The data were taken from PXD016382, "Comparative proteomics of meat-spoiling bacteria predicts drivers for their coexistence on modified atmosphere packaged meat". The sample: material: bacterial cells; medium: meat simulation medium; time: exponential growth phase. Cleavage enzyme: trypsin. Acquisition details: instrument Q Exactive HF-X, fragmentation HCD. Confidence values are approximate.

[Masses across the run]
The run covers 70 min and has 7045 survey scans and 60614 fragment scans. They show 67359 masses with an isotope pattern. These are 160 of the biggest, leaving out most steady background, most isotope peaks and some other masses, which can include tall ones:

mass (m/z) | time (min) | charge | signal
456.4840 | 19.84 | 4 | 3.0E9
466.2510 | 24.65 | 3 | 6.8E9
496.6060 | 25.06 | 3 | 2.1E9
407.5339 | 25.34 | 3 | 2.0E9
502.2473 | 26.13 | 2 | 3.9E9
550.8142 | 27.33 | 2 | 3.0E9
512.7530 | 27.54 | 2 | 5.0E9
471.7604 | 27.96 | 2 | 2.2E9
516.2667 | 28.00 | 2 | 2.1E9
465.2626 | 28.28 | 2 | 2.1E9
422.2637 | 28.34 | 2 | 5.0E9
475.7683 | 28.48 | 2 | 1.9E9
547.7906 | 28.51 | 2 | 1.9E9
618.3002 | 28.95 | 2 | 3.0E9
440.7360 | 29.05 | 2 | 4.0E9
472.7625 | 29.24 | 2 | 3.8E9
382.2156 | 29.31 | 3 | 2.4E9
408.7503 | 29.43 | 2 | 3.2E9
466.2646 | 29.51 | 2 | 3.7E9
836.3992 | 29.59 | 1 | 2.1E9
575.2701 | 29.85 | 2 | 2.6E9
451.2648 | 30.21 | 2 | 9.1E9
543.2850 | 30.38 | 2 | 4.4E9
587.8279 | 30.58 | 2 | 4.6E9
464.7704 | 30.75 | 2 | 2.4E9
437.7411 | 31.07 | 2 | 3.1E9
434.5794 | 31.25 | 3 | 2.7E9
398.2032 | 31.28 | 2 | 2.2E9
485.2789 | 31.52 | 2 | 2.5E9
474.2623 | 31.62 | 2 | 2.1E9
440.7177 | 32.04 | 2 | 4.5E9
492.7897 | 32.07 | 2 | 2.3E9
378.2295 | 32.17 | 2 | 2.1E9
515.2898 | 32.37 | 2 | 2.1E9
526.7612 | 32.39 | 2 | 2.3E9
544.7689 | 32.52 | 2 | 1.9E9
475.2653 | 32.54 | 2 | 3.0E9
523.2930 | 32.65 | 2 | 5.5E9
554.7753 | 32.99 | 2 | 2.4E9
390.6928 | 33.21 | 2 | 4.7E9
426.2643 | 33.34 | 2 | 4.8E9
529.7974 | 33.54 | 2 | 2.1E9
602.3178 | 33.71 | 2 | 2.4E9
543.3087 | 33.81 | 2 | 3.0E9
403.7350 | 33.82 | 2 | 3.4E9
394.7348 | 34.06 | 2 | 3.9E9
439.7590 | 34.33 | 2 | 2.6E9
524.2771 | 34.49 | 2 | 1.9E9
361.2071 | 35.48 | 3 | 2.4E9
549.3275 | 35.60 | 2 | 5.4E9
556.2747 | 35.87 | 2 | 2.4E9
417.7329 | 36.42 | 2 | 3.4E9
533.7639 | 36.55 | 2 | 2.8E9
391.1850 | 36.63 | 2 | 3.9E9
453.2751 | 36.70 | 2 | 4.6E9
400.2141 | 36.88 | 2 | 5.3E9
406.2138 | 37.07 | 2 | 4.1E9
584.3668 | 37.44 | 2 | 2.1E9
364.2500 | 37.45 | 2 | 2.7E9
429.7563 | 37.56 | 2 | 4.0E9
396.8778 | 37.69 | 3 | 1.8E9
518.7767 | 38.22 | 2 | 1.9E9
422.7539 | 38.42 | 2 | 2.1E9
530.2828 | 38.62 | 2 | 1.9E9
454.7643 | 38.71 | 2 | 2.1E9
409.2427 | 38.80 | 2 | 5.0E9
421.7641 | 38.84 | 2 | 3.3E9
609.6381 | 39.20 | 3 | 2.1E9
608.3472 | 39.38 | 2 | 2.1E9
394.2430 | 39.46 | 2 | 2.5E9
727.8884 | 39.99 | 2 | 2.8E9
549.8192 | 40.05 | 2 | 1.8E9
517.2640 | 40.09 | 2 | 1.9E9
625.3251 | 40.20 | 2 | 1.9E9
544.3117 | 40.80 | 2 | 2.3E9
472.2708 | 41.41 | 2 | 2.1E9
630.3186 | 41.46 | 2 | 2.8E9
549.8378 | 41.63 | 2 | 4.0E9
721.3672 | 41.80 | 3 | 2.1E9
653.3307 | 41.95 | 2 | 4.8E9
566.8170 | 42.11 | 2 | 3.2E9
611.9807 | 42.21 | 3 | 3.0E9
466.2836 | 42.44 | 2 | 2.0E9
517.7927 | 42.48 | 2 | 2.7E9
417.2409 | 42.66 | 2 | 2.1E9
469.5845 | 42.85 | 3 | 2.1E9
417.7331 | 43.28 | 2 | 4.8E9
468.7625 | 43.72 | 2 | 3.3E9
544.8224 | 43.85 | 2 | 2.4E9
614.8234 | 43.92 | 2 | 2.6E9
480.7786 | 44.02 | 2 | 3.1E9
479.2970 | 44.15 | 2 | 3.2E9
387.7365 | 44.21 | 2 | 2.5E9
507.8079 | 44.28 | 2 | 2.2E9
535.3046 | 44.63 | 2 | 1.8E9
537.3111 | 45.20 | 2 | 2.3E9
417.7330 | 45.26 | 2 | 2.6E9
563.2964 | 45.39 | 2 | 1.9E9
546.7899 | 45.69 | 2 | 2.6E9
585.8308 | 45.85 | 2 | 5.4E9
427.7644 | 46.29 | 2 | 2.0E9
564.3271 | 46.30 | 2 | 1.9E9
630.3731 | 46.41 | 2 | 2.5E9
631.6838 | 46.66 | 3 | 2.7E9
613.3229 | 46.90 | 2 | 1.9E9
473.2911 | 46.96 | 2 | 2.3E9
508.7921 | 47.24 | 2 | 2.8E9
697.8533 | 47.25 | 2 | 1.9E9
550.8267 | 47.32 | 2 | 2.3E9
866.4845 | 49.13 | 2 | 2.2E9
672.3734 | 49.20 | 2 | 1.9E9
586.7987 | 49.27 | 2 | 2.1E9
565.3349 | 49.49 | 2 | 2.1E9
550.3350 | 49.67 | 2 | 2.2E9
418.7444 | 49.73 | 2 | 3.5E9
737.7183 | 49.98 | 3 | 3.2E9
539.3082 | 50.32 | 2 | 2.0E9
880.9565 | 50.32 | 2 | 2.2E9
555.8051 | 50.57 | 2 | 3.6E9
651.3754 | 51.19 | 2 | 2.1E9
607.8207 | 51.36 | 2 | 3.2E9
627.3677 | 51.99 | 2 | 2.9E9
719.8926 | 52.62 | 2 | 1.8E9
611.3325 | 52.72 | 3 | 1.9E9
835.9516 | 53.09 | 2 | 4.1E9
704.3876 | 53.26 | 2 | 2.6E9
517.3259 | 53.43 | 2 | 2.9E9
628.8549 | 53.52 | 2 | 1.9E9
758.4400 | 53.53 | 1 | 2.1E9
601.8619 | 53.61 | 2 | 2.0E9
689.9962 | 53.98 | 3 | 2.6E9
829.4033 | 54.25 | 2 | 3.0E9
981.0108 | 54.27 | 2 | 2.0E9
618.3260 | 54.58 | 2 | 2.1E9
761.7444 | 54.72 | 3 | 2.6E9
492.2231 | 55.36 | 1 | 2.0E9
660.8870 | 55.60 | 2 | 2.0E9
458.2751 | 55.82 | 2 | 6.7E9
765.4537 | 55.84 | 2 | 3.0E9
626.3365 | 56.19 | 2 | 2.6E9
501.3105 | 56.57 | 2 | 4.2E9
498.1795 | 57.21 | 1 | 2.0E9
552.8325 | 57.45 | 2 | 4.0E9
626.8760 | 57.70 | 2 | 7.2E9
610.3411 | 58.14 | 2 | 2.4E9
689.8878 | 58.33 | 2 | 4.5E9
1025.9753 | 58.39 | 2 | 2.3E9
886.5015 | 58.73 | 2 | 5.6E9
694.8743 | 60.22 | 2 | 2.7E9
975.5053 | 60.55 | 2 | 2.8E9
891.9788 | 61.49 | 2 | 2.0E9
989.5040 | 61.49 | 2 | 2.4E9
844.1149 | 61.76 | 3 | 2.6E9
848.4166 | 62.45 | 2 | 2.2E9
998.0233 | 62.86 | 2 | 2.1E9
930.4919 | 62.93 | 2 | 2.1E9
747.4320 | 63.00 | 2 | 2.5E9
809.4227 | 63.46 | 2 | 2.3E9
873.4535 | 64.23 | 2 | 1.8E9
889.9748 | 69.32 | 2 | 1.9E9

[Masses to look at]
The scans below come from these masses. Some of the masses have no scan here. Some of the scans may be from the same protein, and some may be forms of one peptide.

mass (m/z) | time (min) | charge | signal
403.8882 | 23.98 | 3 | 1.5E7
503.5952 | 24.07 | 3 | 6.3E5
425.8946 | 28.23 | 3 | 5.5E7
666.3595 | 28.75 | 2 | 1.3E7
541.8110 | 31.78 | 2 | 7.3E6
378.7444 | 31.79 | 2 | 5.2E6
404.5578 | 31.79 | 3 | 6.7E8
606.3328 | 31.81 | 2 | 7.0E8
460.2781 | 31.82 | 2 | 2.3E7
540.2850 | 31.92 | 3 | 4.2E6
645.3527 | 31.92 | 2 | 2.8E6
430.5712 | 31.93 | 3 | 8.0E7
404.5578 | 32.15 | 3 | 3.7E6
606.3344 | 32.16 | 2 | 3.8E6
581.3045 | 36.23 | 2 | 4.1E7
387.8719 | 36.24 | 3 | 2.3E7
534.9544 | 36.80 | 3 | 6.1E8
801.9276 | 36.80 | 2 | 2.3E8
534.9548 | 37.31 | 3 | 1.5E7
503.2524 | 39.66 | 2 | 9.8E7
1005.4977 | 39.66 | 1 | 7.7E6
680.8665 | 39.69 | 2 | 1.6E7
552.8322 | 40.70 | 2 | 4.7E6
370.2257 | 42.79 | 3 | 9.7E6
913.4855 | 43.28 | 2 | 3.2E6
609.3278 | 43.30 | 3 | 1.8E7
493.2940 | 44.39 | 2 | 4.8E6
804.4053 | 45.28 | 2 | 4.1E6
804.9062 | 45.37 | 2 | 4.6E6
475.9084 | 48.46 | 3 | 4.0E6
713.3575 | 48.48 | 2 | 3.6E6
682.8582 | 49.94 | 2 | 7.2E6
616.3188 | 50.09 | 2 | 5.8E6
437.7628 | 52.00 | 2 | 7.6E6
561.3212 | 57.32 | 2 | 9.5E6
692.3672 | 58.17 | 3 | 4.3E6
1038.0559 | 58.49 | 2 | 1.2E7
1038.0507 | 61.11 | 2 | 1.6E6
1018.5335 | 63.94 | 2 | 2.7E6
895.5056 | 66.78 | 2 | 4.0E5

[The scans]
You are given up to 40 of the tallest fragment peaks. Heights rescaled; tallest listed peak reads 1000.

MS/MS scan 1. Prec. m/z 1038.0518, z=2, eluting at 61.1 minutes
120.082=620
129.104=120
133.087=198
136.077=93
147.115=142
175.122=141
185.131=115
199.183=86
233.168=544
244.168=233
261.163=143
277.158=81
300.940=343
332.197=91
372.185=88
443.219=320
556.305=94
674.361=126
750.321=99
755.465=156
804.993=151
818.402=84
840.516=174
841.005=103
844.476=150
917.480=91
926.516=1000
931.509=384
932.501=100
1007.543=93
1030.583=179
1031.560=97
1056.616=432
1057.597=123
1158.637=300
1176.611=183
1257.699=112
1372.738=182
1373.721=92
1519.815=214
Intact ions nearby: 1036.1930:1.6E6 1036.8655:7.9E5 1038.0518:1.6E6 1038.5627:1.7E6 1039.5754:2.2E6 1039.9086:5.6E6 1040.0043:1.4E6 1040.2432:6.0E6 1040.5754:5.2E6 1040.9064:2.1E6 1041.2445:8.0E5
Top candidate: AIEEIFDVQVSGLNTANVR, probability 0.99
Peak labels: 120.082 = imm. F; 175.122 = y1; 185.131 = b2; 443.219 = b4; 556.305 = b5; 674.361 = y6; 818.402 = b7; 844.476 = y8; 917.480 = b8; 931.509 = y9; 1030.583 = y10; 1158.637 = y11; 1257.699 = y12; 1372.738 = y13; 1519.815 = y14

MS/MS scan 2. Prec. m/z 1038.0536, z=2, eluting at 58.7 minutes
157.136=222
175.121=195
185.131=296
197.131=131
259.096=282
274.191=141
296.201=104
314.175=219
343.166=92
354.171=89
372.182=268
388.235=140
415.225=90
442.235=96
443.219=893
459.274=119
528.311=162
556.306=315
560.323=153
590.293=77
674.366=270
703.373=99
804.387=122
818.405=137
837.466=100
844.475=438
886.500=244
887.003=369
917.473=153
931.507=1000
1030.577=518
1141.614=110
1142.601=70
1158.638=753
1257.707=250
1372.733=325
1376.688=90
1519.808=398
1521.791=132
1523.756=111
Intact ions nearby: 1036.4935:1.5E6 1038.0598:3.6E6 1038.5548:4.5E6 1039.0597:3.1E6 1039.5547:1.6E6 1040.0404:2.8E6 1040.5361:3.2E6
The same precursor as scan 1, but 2 min earlier. Shared peaks include that scan's y6, y8, y9, y10, y11, y12, y13 and y14.
Top candidate: AIEEIFDVQVSGLNTANVR, probability 0.99
Peak labels: 157.136 = a2; 175.121 = y1; 185.131 = b2; 259.096 = int(EE); 274.191 = y2; 314.175 = b3; 343.166 = int(DVQ); 354.171 = int(IEE-H2O); 372.182 = int(IEE); 388.235 = y3; 415.225 = a4; 442.235 = int(DVQV); 443.219 = b4; 459.274 = y4; 528.311 = a5; 556.306 = b5; 560.323 = y5; 674.366 = y6; 703.373 = b6; 818.405 = b7; 844.475 = y8; 917.473 = b8; 931.507 = y9; 1030.577 = y10; 1141.614 = y11-NH3; 1158.638 = y11; 1257.707 = y12; 1372.733 = y13; 1519.808 = y14

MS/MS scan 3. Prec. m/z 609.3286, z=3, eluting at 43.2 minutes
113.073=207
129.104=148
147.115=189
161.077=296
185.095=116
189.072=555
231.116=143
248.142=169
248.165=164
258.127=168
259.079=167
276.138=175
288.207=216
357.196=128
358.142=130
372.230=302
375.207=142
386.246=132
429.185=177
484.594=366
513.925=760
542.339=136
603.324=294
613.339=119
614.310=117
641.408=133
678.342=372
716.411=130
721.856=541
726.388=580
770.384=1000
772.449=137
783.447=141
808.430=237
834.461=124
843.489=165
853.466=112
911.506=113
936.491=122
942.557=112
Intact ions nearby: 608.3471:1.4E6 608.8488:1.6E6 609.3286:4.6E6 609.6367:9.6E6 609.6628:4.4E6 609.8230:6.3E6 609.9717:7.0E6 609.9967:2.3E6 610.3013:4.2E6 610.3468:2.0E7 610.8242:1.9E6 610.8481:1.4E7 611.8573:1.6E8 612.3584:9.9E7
Top candidate: QFVPENTVQHVDAITK, probability 0.90
Peak labels: 129.104 = y1-H2O; 147.115 = y1; 248.142 = a2; 248.165 = y2; 258.127 = b2-H2O; 276.138 = b2; 357.196 = b3-H2O; 375.207 = b3; 484.594 = y13 3+; 603.324 = precursor-H2O 3+; 613.339 = y11 2+; 726.388 = y13 2+; 783.447 = y7; 911.506 = y8

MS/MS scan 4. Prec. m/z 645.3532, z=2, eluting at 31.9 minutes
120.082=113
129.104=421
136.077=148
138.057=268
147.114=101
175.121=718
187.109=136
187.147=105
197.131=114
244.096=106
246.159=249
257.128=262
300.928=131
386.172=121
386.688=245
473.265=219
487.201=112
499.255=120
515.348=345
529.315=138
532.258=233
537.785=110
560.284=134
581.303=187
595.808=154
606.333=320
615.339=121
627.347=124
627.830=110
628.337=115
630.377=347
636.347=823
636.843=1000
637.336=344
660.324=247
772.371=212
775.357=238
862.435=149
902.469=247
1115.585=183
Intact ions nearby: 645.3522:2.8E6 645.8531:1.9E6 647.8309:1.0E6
Top candidate: KSESLDDALRR, probability 0.99
Peak labels: 175.121 = y1; 473.265 = y8 2+; 515.348 = y4; 537.785 = y9 2+; 581.303 = y10 2+; 630.377 = y5; 636.347 = precursor-H2O 2+; 636.843 = precursor-NH3 2+; 660.324 = b6; 775.357 = b7; 1115.585 = b10

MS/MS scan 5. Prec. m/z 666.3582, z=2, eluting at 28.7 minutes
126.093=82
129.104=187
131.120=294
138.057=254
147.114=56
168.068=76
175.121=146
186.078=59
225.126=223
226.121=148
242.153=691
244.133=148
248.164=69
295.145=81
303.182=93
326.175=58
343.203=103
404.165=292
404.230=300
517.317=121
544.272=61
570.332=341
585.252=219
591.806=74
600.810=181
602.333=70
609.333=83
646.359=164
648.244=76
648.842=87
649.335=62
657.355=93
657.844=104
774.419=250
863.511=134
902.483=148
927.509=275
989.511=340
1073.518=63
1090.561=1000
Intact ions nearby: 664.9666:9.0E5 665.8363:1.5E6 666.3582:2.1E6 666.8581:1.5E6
Top candidate: IQTSQQEITQR, probability 0.99
Peak labels: 175.121 = y1; 225.126 = b2-NH3; 242.153 = b2; 303.182 = y2; 326.175 = b3-NH3; 343.203 = b3; 404.230 = y3; 517.317 = y4; 600.810 = y10-H2O 2+; 646.359 = y5; 657.355 = precursor-H2O 2+; 657.844 = precursor-NH3 2+; 774.419 = y6; 902.483 = y7; 989.511 = y8; 1090.561 = y9

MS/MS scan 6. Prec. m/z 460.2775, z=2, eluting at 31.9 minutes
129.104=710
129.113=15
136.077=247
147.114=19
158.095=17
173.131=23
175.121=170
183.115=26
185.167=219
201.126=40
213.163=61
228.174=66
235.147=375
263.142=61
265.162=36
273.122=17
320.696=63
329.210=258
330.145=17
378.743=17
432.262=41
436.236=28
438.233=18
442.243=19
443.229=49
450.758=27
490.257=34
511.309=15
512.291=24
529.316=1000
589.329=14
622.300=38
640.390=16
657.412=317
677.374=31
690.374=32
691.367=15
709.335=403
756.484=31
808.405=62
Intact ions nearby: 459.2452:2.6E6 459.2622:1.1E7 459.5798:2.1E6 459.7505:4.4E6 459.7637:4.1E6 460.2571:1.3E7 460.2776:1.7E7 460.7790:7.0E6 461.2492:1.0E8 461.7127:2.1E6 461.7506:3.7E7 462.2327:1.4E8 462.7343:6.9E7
Top candidate: YVKPSVAR, probability 0.99
Peak labels: 136.077 = imm. Y; 158.095 = y1-NH3; 175.121 = y1; 228.174 = int(VK); 235.147 = a2; 263.142 = b2; 265.162 = y5 2+; 320.696 = y6-NH3 2+; 329.210 = y6 2+; 378.743 = y7 2+; 432.262 = y4; 511.309 = y5-H2O; 512.291 = y5-NH3; 529.316 = y5; 640.390 = y6-NH3; 657.412 = y6; 756.484 = y7

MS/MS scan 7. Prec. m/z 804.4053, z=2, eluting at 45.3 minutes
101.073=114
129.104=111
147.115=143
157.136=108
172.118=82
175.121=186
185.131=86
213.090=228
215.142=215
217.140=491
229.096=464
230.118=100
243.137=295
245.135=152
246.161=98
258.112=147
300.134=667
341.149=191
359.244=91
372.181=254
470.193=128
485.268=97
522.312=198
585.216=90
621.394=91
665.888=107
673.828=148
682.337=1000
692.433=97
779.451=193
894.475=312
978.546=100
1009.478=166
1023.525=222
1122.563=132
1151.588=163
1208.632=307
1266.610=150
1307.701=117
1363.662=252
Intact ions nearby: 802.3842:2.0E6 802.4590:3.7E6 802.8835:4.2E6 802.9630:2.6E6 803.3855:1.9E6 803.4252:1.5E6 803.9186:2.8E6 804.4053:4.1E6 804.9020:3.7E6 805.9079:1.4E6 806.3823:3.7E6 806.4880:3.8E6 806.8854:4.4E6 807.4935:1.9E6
Top candidate: MLPDQEDSAVYIAR, probability 0.99
Peak labels: 101.073 = imm. Q; 157.136 = int(IA-CO); 175.121 = y1; 185.131 = int(IA); 213.090 = int(PD); 217.140 = a2; 230.118 = int(QE-CO); 245.135 = b2; 246.161 = y2; 258.112 = int(QE); 341.149 = int(PDQ); 359.244 = y3; 470.193 = int(PDQE); 522.312 = y4; 673.828 = y12-NH3 2+; 682.337 = y12 2+; 779.451 = y7; 894.475 = y8; 1023.525 = y9; 1151.588 = y10; 1266.610 = y11; 1363.662 = y12
Another precursor seems to contribute: NNAVTEANYAAVEIK (2+, m/z 803.92): 147.115 = y1; 229.096 = b2; 300.134 = b3; 978.546 = y9; 1208.632 = y11; 1307.701 = y12

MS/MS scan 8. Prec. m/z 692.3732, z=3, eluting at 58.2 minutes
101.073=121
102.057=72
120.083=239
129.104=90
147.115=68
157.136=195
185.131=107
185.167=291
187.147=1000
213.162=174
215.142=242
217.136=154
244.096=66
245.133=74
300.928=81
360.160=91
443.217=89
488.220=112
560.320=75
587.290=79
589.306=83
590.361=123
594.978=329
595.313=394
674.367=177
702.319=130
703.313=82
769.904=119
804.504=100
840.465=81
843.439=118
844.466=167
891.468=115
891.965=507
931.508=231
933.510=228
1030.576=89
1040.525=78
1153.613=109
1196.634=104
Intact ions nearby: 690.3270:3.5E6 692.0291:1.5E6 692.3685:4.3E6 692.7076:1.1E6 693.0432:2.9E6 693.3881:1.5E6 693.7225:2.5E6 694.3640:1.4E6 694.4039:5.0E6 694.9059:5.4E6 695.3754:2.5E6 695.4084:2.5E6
The same neutral mass as scan 2, at another charge and at about the same time. Shared peaks include that scan's b2, b4, y5, y6, y8, y9 and y10.
Top candidate: AIEEIFDVQVSGLNTANVR, probability 0.90
Peak labels: 101.073 = imm. Q; 102.057 = imm. E; 120.083 = imm. F; 157.136 = a2; 185.131 = b2; 443.217 = b4; 560.320 = y5; 674.367 = y6; 844.466 = y8; 931.508 = y9; 1030.576 = y10

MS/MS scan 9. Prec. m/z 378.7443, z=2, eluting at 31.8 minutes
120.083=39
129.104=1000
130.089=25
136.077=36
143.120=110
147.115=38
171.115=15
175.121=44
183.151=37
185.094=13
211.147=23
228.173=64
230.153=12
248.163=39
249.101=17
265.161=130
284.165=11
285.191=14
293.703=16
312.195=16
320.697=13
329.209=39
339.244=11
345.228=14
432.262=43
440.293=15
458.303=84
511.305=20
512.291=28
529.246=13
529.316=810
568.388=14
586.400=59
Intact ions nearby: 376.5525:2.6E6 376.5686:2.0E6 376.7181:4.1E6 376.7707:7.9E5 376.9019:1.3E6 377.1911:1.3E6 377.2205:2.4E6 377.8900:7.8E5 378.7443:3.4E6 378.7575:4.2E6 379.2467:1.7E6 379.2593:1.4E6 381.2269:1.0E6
Compared with scan 6, the neutral mass is about 163.07 Da lighter. The two peak together, so the shorter may have broken off the longer in the ion source. The peaks in common include that scan's y1, y4, y5, y5 2+ and y6 2+.
Top candidate: VKPSVAR, probability 0.99
Peak labels: 143.120 = int(VA-CO); 171.115 = int(VA); 175.121 = y1; 185.094 = int(PS); 211.147 = b2-NH3; 228.173 = b2; 265.161 = y5 2+; 284.165 = int(PSV); 320.697 = y6-NH3 2+; 329.209 = y6 2+; 345.228 = y3; 432.262 = y4; 511.305 = y5-H2O; 512.291 = y5-NH3; 529.316 = y5

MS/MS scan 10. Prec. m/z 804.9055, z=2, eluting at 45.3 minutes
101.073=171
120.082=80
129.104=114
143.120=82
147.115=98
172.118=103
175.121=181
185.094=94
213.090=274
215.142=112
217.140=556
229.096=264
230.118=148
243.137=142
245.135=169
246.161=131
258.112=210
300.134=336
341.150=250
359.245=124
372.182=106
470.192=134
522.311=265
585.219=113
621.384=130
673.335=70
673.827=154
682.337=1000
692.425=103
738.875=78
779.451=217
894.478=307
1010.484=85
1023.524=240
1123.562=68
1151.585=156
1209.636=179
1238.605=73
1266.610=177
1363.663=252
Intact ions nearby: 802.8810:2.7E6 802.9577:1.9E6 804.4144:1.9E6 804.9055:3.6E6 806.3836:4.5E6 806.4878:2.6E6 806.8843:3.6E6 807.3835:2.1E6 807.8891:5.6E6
Top candidate: MLPDQEDSAVYIAR selected as M+1, probability 0.99
Peak labels: 101.073 = imm. Q; 175.121 = y1; 185.094 = int(PD-CO); 213.090 = int(PD); 217.140 = a2; 230.118 = int(QE-CO); 245.135 = b2; 246.161 = y2; 258.112 = int(QE); 341.150 = int(PDQ); 359.245 = y3; 470.192 = int(PDQE); 522.311 = y4; 585.219 = int(PDQED); 621.384 = y5; 673.335 = y12-H2O 2+; 673.827 = y12-NH3 2+; 682.337 = y12 2+; 692.425 = y6; 738.875 = y13 2+; 779.451 = y7; 894.478 = y8; 1023.524 = y9; 1151.585 = y10; 1266.610 = y11; 1363.663 = y12

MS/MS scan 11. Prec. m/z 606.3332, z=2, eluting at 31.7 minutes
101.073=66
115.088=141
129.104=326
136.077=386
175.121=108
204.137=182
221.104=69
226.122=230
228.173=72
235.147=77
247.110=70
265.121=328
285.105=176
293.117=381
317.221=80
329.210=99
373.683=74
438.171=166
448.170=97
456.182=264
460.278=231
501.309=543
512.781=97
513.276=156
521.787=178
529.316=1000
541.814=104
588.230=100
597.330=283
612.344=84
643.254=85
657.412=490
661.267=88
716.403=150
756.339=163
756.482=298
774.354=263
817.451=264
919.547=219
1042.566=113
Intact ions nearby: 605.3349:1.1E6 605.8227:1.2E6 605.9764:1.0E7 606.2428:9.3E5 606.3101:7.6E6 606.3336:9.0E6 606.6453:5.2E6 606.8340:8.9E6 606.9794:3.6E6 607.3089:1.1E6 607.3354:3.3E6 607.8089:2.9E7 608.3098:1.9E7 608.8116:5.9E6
Compared with scan 6, this peptide measures about 292.11 Da heavier. The two peak together, so the shorter may have broken off the longer in the ion source. Recurring here: scan 6's y1, y5, y6, y6 2+ and y7.
Top candidate: EYYVKPSVAR, probability 0.99
Peak labels: 136.077 = imm. Y; 175.121 = y1; 228.173 = int(VK); 265.121 = a2; 293.117 = b2; 329.210 = y6 2+; 438.171 = b3-H2O; 456.182 = b3; 460.278 = y8 2+; 529.316 = y5; 541.814 = y9 2+; 597.330 = precursor-H2O 2+; 657.412 = y6; 756.482 = y7; 919.547 = y8
Another precursor seems to contribute: M(ox)TTSHSLPQTSQPSIGK (3+, m/z 605.98): 204.137 = y2; 317.221 = y3; 501.309 = y5; 661.267 = b6; 716.403 = y7; 774.354 = b7; 817.451 = y8; 1042.566 = y10

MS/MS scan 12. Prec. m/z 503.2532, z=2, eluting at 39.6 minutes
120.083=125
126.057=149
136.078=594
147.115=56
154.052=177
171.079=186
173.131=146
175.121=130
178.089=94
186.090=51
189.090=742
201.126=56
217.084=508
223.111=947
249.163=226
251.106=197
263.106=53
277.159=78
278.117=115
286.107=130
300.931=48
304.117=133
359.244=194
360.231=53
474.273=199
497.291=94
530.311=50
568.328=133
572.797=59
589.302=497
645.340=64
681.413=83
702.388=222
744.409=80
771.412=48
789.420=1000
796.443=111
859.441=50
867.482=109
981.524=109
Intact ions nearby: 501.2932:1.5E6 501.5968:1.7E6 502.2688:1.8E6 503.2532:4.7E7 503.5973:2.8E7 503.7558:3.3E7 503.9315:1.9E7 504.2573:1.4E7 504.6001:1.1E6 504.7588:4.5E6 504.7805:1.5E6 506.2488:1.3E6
Top candidate: SESLDDALR, probability 0.99
Peak labels: 173.131 = int(SL-CO); 175.121 = y1; 189.090 = a2; 201.126 = int(SL); 217.084 = b2; 286.107 = b3-H2O; 304.117 = b3; 359.244 = y3; 474.273 = y4; 589.302 = y5; 702.388 = y6; 771.412 = y7-H2O; 789.420 = y7
Another precursor seems to contribute: SYIYNADIAHNVK (3+, m/z 503.26): 147.115 = y1; 251.106 = b2; 360.231 = y3; 497.291 = y4; 568.328 = y5; 681.413 = y6; 796.443 = y7; 867.482 = y8; 981.524 = y9

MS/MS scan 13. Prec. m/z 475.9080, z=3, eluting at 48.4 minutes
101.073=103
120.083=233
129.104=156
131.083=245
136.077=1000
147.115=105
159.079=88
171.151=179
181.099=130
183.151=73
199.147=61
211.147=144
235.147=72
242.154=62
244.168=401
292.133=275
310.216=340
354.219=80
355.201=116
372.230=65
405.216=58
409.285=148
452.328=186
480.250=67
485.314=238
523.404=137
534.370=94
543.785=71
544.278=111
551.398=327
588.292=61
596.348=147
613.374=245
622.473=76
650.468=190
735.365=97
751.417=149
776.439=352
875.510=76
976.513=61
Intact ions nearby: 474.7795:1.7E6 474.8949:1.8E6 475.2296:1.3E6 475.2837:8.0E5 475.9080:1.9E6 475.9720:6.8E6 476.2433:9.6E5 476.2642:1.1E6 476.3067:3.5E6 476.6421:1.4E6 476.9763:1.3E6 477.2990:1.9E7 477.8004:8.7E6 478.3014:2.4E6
Top candidate: SAYQQIFHEFR, probability 0.90
Peak labels: 120.083 = imm. F; 131.083 = a2; 136.077 = imm. Y; 159.079 = b2; 480.250 = y7-NH3 2+; 543.785 = y8-H2O 2+; 544.278 = y8-NH3 2+; 588.292 = y4; 735.365 = y5; 976.513 = y7

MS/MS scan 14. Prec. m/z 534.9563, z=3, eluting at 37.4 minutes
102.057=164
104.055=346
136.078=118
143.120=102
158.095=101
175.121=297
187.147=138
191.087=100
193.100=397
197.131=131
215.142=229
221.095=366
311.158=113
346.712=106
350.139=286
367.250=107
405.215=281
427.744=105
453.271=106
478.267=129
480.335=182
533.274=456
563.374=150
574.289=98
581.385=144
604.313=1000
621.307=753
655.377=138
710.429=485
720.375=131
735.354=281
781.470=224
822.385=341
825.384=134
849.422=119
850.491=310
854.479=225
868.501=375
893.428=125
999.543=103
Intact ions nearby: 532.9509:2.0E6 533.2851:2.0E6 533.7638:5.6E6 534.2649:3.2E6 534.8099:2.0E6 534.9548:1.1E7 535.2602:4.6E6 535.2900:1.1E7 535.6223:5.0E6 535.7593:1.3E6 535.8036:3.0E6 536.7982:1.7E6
Top candidate: RPIITEASMAQTER, probability 0.99
Peak labels: 102.057 = imm. E; 104.055 = imm. M; 158.095 = y1-NH3; 175.121 = y1; 187.147 = int(IT-CO); 197.131 = int(IT-H2O); 215.142 = int(IT); 346.712 = b6-H2O 2+; 367.250 = b3; 405.215 = y3; 480.335 = b4; 533.274 = y4; 563.374 = b5-H2O; 581.385 = b5; 604.313 = y5; 710.429 = b6; 735.354 = y6; 781.470 = b7; 822.385 = y7; 850.491 = b8-H2O; 868.501 = b8; 893.428 = y8; 999.543 = b9

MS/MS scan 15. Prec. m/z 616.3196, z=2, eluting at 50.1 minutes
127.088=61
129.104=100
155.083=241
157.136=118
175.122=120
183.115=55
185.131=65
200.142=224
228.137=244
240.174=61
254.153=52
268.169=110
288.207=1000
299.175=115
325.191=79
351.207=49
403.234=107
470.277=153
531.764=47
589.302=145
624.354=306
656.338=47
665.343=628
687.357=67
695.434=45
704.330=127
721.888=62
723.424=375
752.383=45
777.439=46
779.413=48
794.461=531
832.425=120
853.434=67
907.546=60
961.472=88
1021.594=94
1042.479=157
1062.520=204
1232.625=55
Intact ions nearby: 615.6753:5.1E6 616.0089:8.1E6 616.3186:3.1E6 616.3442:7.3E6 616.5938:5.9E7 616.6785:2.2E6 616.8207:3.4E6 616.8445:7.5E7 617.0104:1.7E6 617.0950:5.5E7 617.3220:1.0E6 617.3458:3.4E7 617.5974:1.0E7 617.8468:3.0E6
Top candidate: no peptide assigned

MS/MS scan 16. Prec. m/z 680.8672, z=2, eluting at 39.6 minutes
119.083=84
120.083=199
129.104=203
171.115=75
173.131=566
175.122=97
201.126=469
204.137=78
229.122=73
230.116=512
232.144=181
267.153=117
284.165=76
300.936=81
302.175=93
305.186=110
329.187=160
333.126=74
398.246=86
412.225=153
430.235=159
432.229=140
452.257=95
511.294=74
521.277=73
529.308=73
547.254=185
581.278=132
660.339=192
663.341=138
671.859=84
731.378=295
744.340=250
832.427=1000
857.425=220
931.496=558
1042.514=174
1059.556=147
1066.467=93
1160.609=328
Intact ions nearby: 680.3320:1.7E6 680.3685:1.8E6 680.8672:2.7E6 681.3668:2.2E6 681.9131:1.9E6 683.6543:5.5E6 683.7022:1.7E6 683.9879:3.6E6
Top candidate: TVTQVTALDEAGR, probability 0.99
Peak labels: 173.131 = a2; 175.122 = y1; 201.126 = b2; 229.122 = int(LD); 230.116 = int(TQ); 232.144 = y2; 284.165 = b3-H2O; 302.175 = b3; 329.187 = int(VTQ); 412.225 = b4-H2O; 430.235 = b4; 432.229 = y4; 511.294 = b5-H2O; 521.277 = y10-H2O 2+; 529.308 = b5; 547.254 = y5; 660.339 = y6; 671.859 = precursor-H2O 2+; 731.378 = y7; 832.427 = y8; 931.496 = y9; 1059.556 = y10; 1160.609 = y11

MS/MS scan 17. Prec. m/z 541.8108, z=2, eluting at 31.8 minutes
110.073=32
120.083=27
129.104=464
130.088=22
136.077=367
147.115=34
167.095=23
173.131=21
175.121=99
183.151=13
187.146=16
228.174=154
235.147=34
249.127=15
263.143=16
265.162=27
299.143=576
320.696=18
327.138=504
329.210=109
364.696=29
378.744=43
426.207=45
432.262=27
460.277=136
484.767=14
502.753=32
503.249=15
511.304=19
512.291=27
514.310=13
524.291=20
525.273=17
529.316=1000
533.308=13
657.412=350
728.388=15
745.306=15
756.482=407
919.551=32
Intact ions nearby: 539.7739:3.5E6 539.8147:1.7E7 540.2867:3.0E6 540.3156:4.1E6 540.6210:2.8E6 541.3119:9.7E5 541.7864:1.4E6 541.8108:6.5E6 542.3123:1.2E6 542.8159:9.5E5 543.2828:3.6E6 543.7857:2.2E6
Relative to scan 11, this peptide measures about 129.04 Da lighter. The two peak together, so the shorter may have broken off the longer in the ion source. The peaks in common include scan 11's y1, y5, y6, y6 2+, y7, y8 and y8 2+. Moved by the same mass: scan 11's b3 to 327.138 (b2 here).
Top candidate: YYVKPSVAR, probability 0.99
Peak labels: 136.077 = imm. Y; 175.121 = y1; 228.174 = int(VK); 235.147 = int(YV-CO); 263.143 = int(YV); 265.162 = y5 2+; 299.143 = a2; 320.696 = y6-NH3 2+; 327.138 = b2; 329.210 = y6 2+; 378.744 = y7 2+; 426.207 = b3; 432.262 = y4; 460.277 = y8 2+; 511.304 = y5-H2O; 512.291 = y5-NH3; 529.316 = y5; 657.412 = y6; 756.482 = y7; 919.551 = y8

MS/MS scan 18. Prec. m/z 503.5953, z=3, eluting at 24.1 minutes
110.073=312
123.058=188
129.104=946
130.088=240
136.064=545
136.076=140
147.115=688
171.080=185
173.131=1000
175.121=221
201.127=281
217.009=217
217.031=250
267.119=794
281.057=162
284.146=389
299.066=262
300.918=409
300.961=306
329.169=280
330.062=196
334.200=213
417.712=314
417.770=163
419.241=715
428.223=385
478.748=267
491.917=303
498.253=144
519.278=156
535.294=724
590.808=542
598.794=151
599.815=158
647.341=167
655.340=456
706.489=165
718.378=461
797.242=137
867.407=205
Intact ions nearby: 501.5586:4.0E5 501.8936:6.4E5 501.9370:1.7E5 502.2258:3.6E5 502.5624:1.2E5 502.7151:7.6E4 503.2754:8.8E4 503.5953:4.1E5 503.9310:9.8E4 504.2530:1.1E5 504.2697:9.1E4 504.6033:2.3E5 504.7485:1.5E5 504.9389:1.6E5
Top candidate: unknown

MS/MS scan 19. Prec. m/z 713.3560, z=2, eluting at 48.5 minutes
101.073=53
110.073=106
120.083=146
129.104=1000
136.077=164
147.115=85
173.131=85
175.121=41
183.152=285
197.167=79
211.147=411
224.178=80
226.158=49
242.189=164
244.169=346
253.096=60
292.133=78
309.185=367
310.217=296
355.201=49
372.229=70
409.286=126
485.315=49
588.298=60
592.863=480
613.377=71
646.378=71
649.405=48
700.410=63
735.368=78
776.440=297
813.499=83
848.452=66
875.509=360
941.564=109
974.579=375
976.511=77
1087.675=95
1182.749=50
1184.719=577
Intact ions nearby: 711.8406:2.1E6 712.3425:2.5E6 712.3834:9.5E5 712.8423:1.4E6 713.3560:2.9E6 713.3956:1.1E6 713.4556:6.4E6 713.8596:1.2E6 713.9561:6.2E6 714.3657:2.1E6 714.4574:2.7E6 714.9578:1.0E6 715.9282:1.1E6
Same neutral mass as scan 13, in a different charge state and at about the same time. The peaks in common include scan 13's y4, y5 and y7.
Top candidate: SAYQQIFHEFR, probability 0.90
Peak labels: 101.073 = imm. Q; 110.073 = imm. H; 120.083 = imm. F; 136.077 = imm. Y; 175.121 = y1; 588.298 = y4; 735.368 = y5; 848.452 = y6; 976.511 = y7

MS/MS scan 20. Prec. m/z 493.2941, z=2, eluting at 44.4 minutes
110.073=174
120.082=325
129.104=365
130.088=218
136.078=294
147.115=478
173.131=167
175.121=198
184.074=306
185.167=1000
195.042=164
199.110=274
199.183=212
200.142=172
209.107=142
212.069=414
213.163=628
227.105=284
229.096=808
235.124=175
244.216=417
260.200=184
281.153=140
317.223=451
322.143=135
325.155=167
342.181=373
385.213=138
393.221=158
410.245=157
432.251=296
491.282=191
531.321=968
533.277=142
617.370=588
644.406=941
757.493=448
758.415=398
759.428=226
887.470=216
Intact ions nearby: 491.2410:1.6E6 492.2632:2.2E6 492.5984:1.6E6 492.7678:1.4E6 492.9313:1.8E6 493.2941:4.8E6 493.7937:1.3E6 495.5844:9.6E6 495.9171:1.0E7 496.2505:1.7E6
Top candidate: NNLIVDGIK, probability 0.99
Peak labels: 129.104 = y1-H2O; 130.088 = y1-NH3; 147.115 = y1; 185.167 = int(IV-CO); 212.069 = b2-NH3; 213.163 = int(IV); 229.096 = b2; 260.200 = y2; 317.223 = y3; 325.155 = b3-NH3; 342.181 = b3; 385.213 = int(IVDG); 432.251 = y4; 531.321 = y5; 644.406 = y6; 757.493 = y7

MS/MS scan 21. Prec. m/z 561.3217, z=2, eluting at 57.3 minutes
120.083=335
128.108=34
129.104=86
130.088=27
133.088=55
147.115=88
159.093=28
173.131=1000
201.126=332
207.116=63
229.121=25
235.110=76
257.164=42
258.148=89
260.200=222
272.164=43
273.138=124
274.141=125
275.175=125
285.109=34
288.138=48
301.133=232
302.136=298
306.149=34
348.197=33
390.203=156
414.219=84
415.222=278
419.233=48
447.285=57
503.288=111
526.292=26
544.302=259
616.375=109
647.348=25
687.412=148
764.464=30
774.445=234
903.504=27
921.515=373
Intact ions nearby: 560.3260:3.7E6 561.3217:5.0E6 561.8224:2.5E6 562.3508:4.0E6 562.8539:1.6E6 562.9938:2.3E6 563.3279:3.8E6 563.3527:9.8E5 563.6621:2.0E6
Top candidate: SIFSALIDQK, probability 0.99
Peak labels: 120.083 = imm. F; 129.104 = y1-H2O; 130.088 = y1-NH3; 147.115 = y1; 173.131 = a2; 201.126 = b2; 207.116 = int(FS-CO); 229.121 = int(ID); 235.110 = int(FS); 257.164 = y2-H2O; 258.148 = y2-NH3; 272.164 = int(SAL); 275.175 = y2; 288.138 = int(FSA-H2O); 306.149 = int(FSA); 348.197 = b3; 390.203 = y3; 419.233 = int(IFSA); 503.288 = y4; 616.375 = y5; 687.412 = y6; 774.445 = y7; 903.504 = y8-H2O; 921.515 = y8

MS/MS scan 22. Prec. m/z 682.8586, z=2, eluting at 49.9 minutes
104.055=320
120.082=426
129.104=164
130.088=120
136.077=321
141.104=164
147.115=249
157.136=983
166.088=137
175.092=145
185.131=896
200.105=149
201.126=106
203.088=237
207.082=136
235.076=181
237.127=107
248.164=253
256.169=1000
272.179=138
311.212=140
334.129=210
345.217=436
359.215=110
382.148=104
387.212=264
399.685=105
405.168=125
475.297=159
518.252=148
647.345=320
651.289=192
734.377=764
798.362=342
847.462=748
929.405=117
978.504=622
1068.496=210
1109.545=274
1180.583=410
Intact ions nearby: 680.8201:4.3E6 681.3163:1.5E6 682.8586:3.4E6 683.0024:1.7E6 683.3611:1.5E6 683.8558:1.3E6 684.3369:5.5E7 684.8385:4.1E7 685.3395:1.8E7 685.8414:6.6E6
Top candidate: AIAMMLSGDNITK, probability 0.99
Peak labels: 104.055 = imm. M; 129.104 = y1-H2O; 130.088 = y1-NH3; 147.115 = y1; 157.136 = a2; 175.092 = int(AM-CO); 185.131 = b2; 201.126 = int(LS); 203.088 = int(AM); 248.164 = y2; 256.169 = b3; 334.129 = int(AMM); 359.215 = a4; 387.212 = b4; 475.297 = y4; 518.252 = b5; 647.345 = y6; 734.377 = y7; 847.462 = y8; 978.504 = y9; 1109.545 = y10; 1180.583 = y11

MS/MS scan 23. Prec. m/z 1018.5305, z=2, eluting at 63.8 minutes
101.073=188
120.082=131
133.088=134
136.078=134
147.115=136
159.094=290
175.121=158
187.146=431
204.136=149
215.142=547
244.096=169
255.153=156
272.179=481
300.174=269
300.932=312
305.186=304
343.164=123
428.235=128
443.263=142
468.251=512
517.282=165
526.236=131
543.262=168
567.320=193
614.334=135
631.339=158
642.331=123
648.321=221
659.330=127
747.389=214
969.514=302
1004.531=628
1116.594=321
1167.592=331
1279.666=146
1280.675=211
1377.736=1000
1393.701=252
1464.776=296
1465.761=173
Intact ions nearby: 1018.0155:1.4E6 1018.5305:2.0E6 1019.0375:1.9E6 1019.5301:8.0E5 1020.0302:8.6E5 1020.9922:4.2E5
Top candidate: TLLDESPLYGSIVMNLDR, probability 0.90
Peak labels: 136.078 = imm. Y; 175.121 = y1; 187.146 = a2; 215.142 = b2; 343.164 = int(NLD); 517.282 = y4; 631.339 = a6; 648.321 = y5; 659.330 = b6; 747.389 = y6; 1004.531 = y9; 1167.592 = y10; 1280.675 = y11; 1377.736 = y12; 1464.776 = y13
Another precursor seems to contribute: WLQDVNYFGTMLVYTGK (2+, m/z 1018.01): 147.115 = y1; 204.136 = y2; 300.174 = b2; 305.186 = y3; 428.235 = b3; 468.251 = y4; 543.262 = b4; 567.320 = y5; 642.331 = b5; 969.514 = y9; 1116.594 = y10; 1393.701 = y12

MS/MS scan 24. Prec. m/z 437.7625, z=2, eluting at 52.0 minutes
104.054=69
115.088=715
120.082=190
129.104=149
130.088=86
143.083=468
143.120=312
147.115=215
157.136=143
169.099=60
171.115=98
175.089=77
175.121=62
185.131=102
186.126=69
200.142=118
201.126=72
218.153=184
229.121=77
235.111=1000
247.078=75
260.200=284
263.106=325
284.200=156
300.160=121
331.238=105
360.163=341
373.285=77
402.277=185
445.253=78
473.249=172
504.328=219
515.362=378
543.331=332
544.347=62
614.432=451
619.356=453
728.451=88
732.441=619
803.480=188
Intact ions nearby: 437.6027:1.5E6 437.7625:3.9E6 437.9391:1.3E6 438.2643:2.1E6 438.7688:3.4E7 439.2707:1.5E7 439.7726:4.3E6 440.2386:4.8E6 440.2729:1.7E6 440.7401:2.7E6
Top candidate: AALDMILK, probability 0.99
Peak labels: 104.054 = imm. M; 115.088 = a2; 129.104 = y1-H2O; 130.088 = y1-NH3; 143.083 = b2; 147.115 = y1; 260.200 = y2; 300.160 = int(ALD); 360.163 = int(LDM); 373.285 = y3; 473.249 = int(LDMI); 504.328 = y4; 619.356 = y5; 732.441 = y6; 803.480 = y7

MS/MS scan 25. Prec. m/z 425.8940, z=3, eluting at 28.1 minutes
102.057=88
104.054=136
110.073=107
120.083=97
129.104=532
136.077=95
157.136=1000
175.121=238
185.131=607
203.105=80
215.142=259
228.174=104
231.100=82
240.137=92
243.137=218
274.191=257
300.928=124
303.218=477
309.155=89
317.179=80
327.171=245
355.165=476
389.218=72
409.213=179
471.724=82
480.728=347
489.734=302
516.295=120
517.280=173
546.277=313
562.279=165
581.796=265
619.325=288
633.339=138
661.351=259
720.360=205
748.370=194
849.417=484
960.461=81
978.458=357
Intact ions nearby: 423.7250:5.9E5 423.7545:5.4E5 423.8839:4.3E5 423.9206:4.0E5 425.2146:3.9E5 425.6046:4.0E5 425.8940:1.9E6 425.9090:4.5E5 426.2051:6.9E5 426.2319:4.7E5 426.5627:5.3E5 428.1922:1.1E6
Top candidate: not identified

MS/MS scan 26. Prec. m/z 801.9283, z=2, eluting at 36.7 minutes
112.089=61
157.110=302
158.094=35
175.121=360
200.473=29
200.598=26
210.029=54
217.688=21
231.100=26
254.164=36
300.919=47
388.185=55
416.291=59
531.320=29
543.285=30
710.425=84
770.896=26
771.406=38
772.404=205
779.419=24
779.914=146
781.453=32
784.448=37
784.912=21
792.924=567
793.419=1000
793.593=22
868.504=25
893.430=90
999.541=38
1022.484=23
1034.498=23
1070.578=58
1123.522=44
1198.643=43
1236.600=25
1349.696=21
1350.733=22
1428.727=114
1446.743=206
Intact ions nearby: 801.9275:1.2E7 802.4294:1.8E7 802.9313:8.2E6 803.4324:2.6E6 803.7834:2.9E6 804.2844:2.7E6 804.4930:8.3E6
Same neutral mass as scan 14, at another charge. The peaks in common include scan 14's b6, b7, b8, b9, y1 and y8.
Top candidate: RPIITEASMAQTER, probability 0.99
Peak labels: 112.089 = imm. R-NH3; 157.110 = y1-H2O; 158.094 = y1-NH3; 175.121 = y1; 231.100 = int(TE); 254.164 = b2; 388.185 = y3-NH3; 710.425 = b6; 781.453 = b7; 792.924 = precursor-H2O 2+; 793.419 = precursor-NH3 2+; 868.504 = b8; 893.430 = y8; 999.541 = b9; 1022.484 = y9; 1070.578 = b10; 1123.522 = y10; 1198.643 = b11; 1236.600 = y11; 1349.696 = y12; 1428.727 = b13; 1446.743 = y13

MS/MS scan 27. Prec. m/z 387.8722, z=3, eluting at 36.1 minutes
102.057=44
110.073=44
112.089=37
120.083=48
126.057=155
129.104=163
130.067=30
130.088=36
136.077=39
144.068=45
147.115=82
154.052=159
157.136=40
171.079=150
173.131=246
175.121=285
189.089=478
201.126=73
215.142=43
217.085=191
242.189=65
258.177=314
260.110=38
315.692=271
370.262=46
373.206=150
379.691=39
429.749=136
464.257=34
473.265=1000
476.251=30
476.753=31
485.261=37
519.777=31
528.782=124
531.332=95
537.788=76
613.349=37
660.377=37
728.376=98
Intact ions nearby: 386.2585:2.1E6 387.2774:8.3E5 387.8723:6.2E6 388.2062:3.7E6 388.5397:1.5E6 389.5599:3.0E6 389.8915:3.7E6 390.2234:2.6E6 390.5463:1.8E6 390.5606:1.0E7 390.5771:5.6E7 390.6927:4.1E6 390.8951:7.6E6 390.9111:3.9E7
Against scan 4, this peptide measures about 128.10 Da lighter. Recurring here: scan 4's y1, y8 2+ and y9 2+.
Top candidate: SESLDDALRR, probability 0.99
Peak labels: 102.057 = imm. E; 112.089 = imm. R-NH3; 173.131 = int(SL-CO); 175.121 = y1; 189.089 = a2; 201.126 = int(SL); 217.085 = b2; 258.177 = y4 2+; 315.692 = y5 2+; 373.206 = y6 2+; 429.749 = y7 2+; 464.257 = y8-H2O 2+; 473.265 = y8 2+; 528.782 = y9-H2O 2+; 537.788 = y9 2+; 613.349 = y5-NH3; 728.376 = y6-NH3

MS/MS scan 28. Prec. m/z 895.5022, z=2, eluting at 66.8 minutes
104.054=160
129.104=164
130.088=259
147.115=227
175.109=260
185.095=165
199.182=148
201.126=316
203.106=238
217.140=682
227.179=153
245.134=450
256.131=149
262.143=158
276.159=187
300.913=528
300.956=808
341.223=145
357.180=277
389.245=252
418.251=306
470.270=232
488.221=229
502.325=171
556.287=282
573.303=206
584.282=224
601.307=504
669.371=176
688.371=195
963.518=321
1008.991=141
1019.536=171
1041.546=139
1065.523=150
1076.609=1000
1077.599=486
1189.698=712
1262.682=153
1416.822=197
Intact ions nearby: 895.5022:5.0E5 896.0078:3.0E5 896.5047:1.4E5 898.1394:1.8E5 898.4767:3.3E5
Top candidate: MLENLIIENFAIIEK, probability 0.99
Peak labels: 104.054 = imm. M; 129.104 = y1-H2O; 130.088 = y1-NH3; 147.115 = y1; 199.182 = int(LI-CO); 217.140 = a2; 227.179 = int(LI); 245.134 = b2; 276.159 = y2; 341.223 = int(NLI); 357.180 = int(LEN); 389.245 = y3; 488.221 = b4; 502.325 = y4; 584.282 = b5-NH3; 601.307 = b5; 963.518 = y8; 1076.609 = y9; 1189.698 = y10; 1416.822 = y12

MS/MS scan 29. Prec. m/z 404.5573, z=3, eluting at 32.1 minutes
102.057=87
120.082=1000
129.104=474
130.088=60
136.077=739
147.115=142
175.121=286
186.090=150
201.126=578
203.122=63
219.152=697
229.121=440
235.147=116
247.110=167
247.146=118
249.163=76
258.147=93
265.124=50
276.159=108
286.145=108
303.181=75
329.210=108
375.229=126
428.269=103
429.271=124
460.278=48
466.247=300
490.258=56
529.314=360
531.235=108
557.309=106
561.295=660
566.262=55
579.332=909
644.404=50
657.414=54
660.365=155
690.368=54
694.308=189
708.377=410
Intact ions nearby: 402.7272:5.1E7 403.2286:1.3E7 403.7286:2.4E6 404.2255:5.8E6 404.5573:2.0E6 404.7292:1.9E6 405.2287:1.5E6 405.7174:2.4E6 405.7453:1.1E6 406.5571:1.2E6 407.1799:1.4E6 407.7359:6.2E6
Same neutral mass as scan 11, in a different charge state and at about the same time. Recurring here: that scan's y1, y5, y6, y6 2+ and y8 2+.
Top candidate: EYYVKPSVAR, probability 0.90
Peak labels: 102.057 = a1; 136.077 = imm. Y; 175.121 = y1; 265.124 = a2; 329.210 = y6 2+; 460.278 = y8 2+; 529.314 = y5; 657.414 = y6

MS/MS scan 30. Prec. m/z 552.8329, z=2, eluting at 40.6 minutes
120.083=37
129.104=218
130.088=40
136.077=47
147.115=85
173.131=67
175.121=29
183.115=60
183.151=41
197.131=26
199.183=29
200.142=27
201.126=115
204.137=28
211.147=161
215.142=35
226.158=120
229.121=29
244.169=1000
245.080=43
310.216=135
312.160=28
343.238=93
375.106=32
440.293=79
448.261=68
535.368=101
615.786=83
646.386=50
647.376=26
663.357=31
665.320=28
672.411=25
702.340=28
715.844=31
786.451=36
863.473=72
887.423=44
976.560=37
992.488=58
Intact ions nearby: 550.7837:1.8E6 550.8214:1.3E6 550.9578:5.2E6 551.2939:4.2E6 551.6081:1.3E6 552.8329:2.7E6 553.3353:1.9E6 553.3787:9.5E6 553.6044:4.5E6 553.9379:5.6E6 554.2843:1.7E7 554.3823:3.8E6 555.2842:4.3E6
Top candidate: KLSISQPFGK, probability 0.90
Peak labels: 120.083 = imm. F; 129.104 = y1-H2O; 130.088 = y1-NH3; 147.115 = y1; 204.137 = y2; 448.261 = y4; 663.357 = y6; 863.473 = y8; 976.560 = y9

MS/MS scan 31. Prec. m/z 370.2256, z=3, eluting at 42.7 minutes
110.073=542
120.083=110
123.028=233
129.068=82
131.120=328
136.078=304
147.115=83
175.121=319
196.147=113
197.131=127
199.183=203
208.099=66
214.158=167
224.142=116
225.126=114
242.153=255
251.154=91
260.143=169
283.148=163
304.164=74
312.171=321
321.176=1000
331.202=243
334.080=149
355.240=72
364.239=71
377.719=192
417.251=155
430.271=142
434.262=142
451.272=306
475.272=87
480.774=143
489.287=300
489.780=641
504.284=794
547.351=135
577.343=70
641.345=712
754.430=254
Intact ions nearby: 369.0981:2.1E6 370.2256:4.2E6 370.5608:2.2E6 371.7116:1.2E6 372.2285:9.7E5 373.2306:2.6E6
Top candidate: LQLIHSLER, probability 0.99
Peak labels: 110.073 = imm. H; 175.121 = y1; 214.158 = a2; 224.142 = b2-H2O; 225.126 = b2-NH3; 242.153 = b2; 251.154 = int(IH); 304.164 = y2; 312.171 = y5-H2O 2+; 321.176 = y5 2+; 355.240 = b3; 364.239 = int(LIH); 377.719 = y6 2+; 417.251 = y3; 434.262 = y7 2+; 451.272 = int(LIHS); 489.287 = y8-H2O 2+; 489.780 = y8-NH3 2+; 504.284 = y4; 641.345 = y5; 754.430 = y6

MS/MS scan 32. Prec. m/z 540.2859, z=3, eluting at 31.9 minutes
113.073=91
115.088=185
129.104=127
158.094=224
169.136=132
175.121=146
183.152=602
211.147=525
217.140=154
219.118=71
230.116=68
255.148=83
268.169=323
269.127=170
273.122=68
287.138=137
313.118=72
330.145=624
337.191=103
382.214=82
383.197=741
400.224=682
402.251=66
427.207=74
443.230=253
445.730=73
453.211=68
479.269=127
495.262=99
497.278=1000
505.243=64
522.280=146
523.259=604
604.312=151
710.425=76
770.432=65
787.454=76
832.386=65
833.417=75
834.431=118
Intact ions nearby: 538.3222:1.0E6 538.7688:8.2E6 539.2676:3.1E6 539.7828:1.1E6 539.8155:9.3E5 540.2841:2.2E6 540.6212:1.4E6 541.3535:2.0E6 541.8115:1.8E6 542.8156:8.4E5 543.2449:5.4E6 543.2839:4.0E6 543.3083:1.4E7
Top candidate: not identified

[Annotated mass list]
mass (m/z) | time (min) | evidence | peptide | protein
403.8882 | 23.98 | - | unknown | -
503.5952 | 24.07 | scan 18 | unknown | -
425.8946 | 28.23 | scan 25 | unknown | -
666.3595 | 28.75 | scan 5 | IQTSQQEITQR | recN
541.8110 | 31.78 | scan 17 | YYVKPSVAR | rpsU
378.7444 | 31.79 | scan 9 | VKPSVAR | rpsU
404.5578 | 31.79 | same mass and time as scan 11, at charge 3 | EYYVKPSVAR | rpsU
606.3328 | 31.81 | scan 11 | EYYVKPSVAR | rpsU
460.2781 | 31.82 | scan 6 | YVKPSVAR | rpsU
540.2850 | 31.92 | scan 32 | unknown | -
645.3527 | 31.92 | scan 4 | KSESLDDALRR | rpsU
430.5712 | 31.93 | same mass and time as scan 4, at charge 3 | KSESLDDALRR | rpsU
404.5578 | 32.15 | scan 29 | EYYVKPSVAR | rpsU
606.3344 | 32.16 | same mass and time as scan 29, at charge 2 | EYYVKPSVAR | rpsU
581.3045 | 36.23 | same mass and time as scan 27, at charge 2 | SESLDDALRR | rpsU
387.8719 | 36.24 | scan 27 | SESLDDALRR | rpsU
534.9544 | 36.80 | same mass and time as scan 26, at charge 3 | RPIITEASMAQTER | rplW
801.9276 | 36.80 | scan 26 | RPIITEASMAQTER | rplW
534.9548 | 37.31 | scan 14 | RPIITEASMAQTER | rplW
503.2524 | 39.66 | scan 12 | SESLDDALR | rpsU
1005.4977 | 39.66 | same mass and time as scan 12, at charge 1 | SESLDDALR | rpsU
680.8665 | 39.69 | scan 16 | TVTQVTALDEAGR | recN
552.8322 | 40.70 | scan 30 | KLSISQPFGK | Peptidase (A0A9Q3XTM2)
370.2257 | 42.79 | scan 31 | LQLIHSLER | recN
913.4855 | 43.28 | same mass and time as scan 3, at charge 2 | QFVPENTVQHVDAITK | ADP-ribosylglycohydrolase (A0A9Q3XUQ1)
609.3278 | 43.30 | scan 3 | QFVPENTVQHVDAITK | ADP-ribosylglycohydrolase (A0A9Q3XUQ1)
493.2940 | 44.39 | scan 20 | NNLIVDGIK | Peptidase (A0A9Q3XTM2)
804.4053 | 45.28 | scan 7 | MLPDQEDSAVYIAR | Peptidase (A0A9Q3XTM2)
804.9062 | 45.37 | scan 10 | MLPDQEDSAVYIAR selected as M+1 | Peptidase (A0A9Q3XTM2)
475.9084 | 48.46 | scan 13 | SAYQQIFHEFR | recN
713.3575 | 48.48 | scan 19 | SAYQQIFHEFR | recN
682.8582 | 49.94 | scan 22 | AIAMMLSGDNITK | recN
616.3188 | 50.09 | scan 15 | unknown | -
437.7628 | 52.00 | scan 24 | AALDMILK | Peptidase (A0A9Q3XTM2)
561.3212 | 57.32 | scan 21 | SIFSALIDQK | Peptidase (A0A9Q3XTM2)
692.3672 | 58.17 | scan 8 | AIEEIFDVQVSGLNTANVR | rplW
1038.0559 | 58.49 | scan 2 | AIEEIFDVQVSGLNTANVR | rplW
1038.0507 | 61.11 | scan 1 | AIEEIFDVQVSGLNTANVR | rplW
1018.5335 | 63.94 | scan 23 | TLLDESPLYGSIVMNLDR | Peptidase (A0A9Q3XTM2)
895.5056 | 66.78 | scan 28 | MLENLIIENFAIIEK | recN

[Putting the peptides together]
- Scans 1, 2, 8, 14 and 26: 2 peptides of Large ribosomal subunit protein uL23 (rplW, A0A9Q3SWX2). These scans cover residues 9-22 and 41-59 of its 95 residues.
- Scans 4, 6, 9, 11, 12, 17, 27 and 29: 7 peptides of Small ribosomal subunit protein bS21 (rpsU, A0A9Q3SZP9). These scans cover residues 8-18 and 36-45 of its 61 residues.
- Scans 5, 13, 16, 19, 22, 28 and 31: 6 peptides of DNA repair protein RecN (recN, A0A9Q3SX44). These scans cover residues 1-15, 160-170, 179-189, 307-315, 515-527 and 530-542 of its 559 residues.
- Scans 7, 10, 20, 21, 23, 24 and 30: 6 peptides of Peptidase (C122C_0848, A0A9Q3XTM2). These scans cover residues 7-33, 133-146, 180-187, 325-334 and 371-380 of its 384 residues.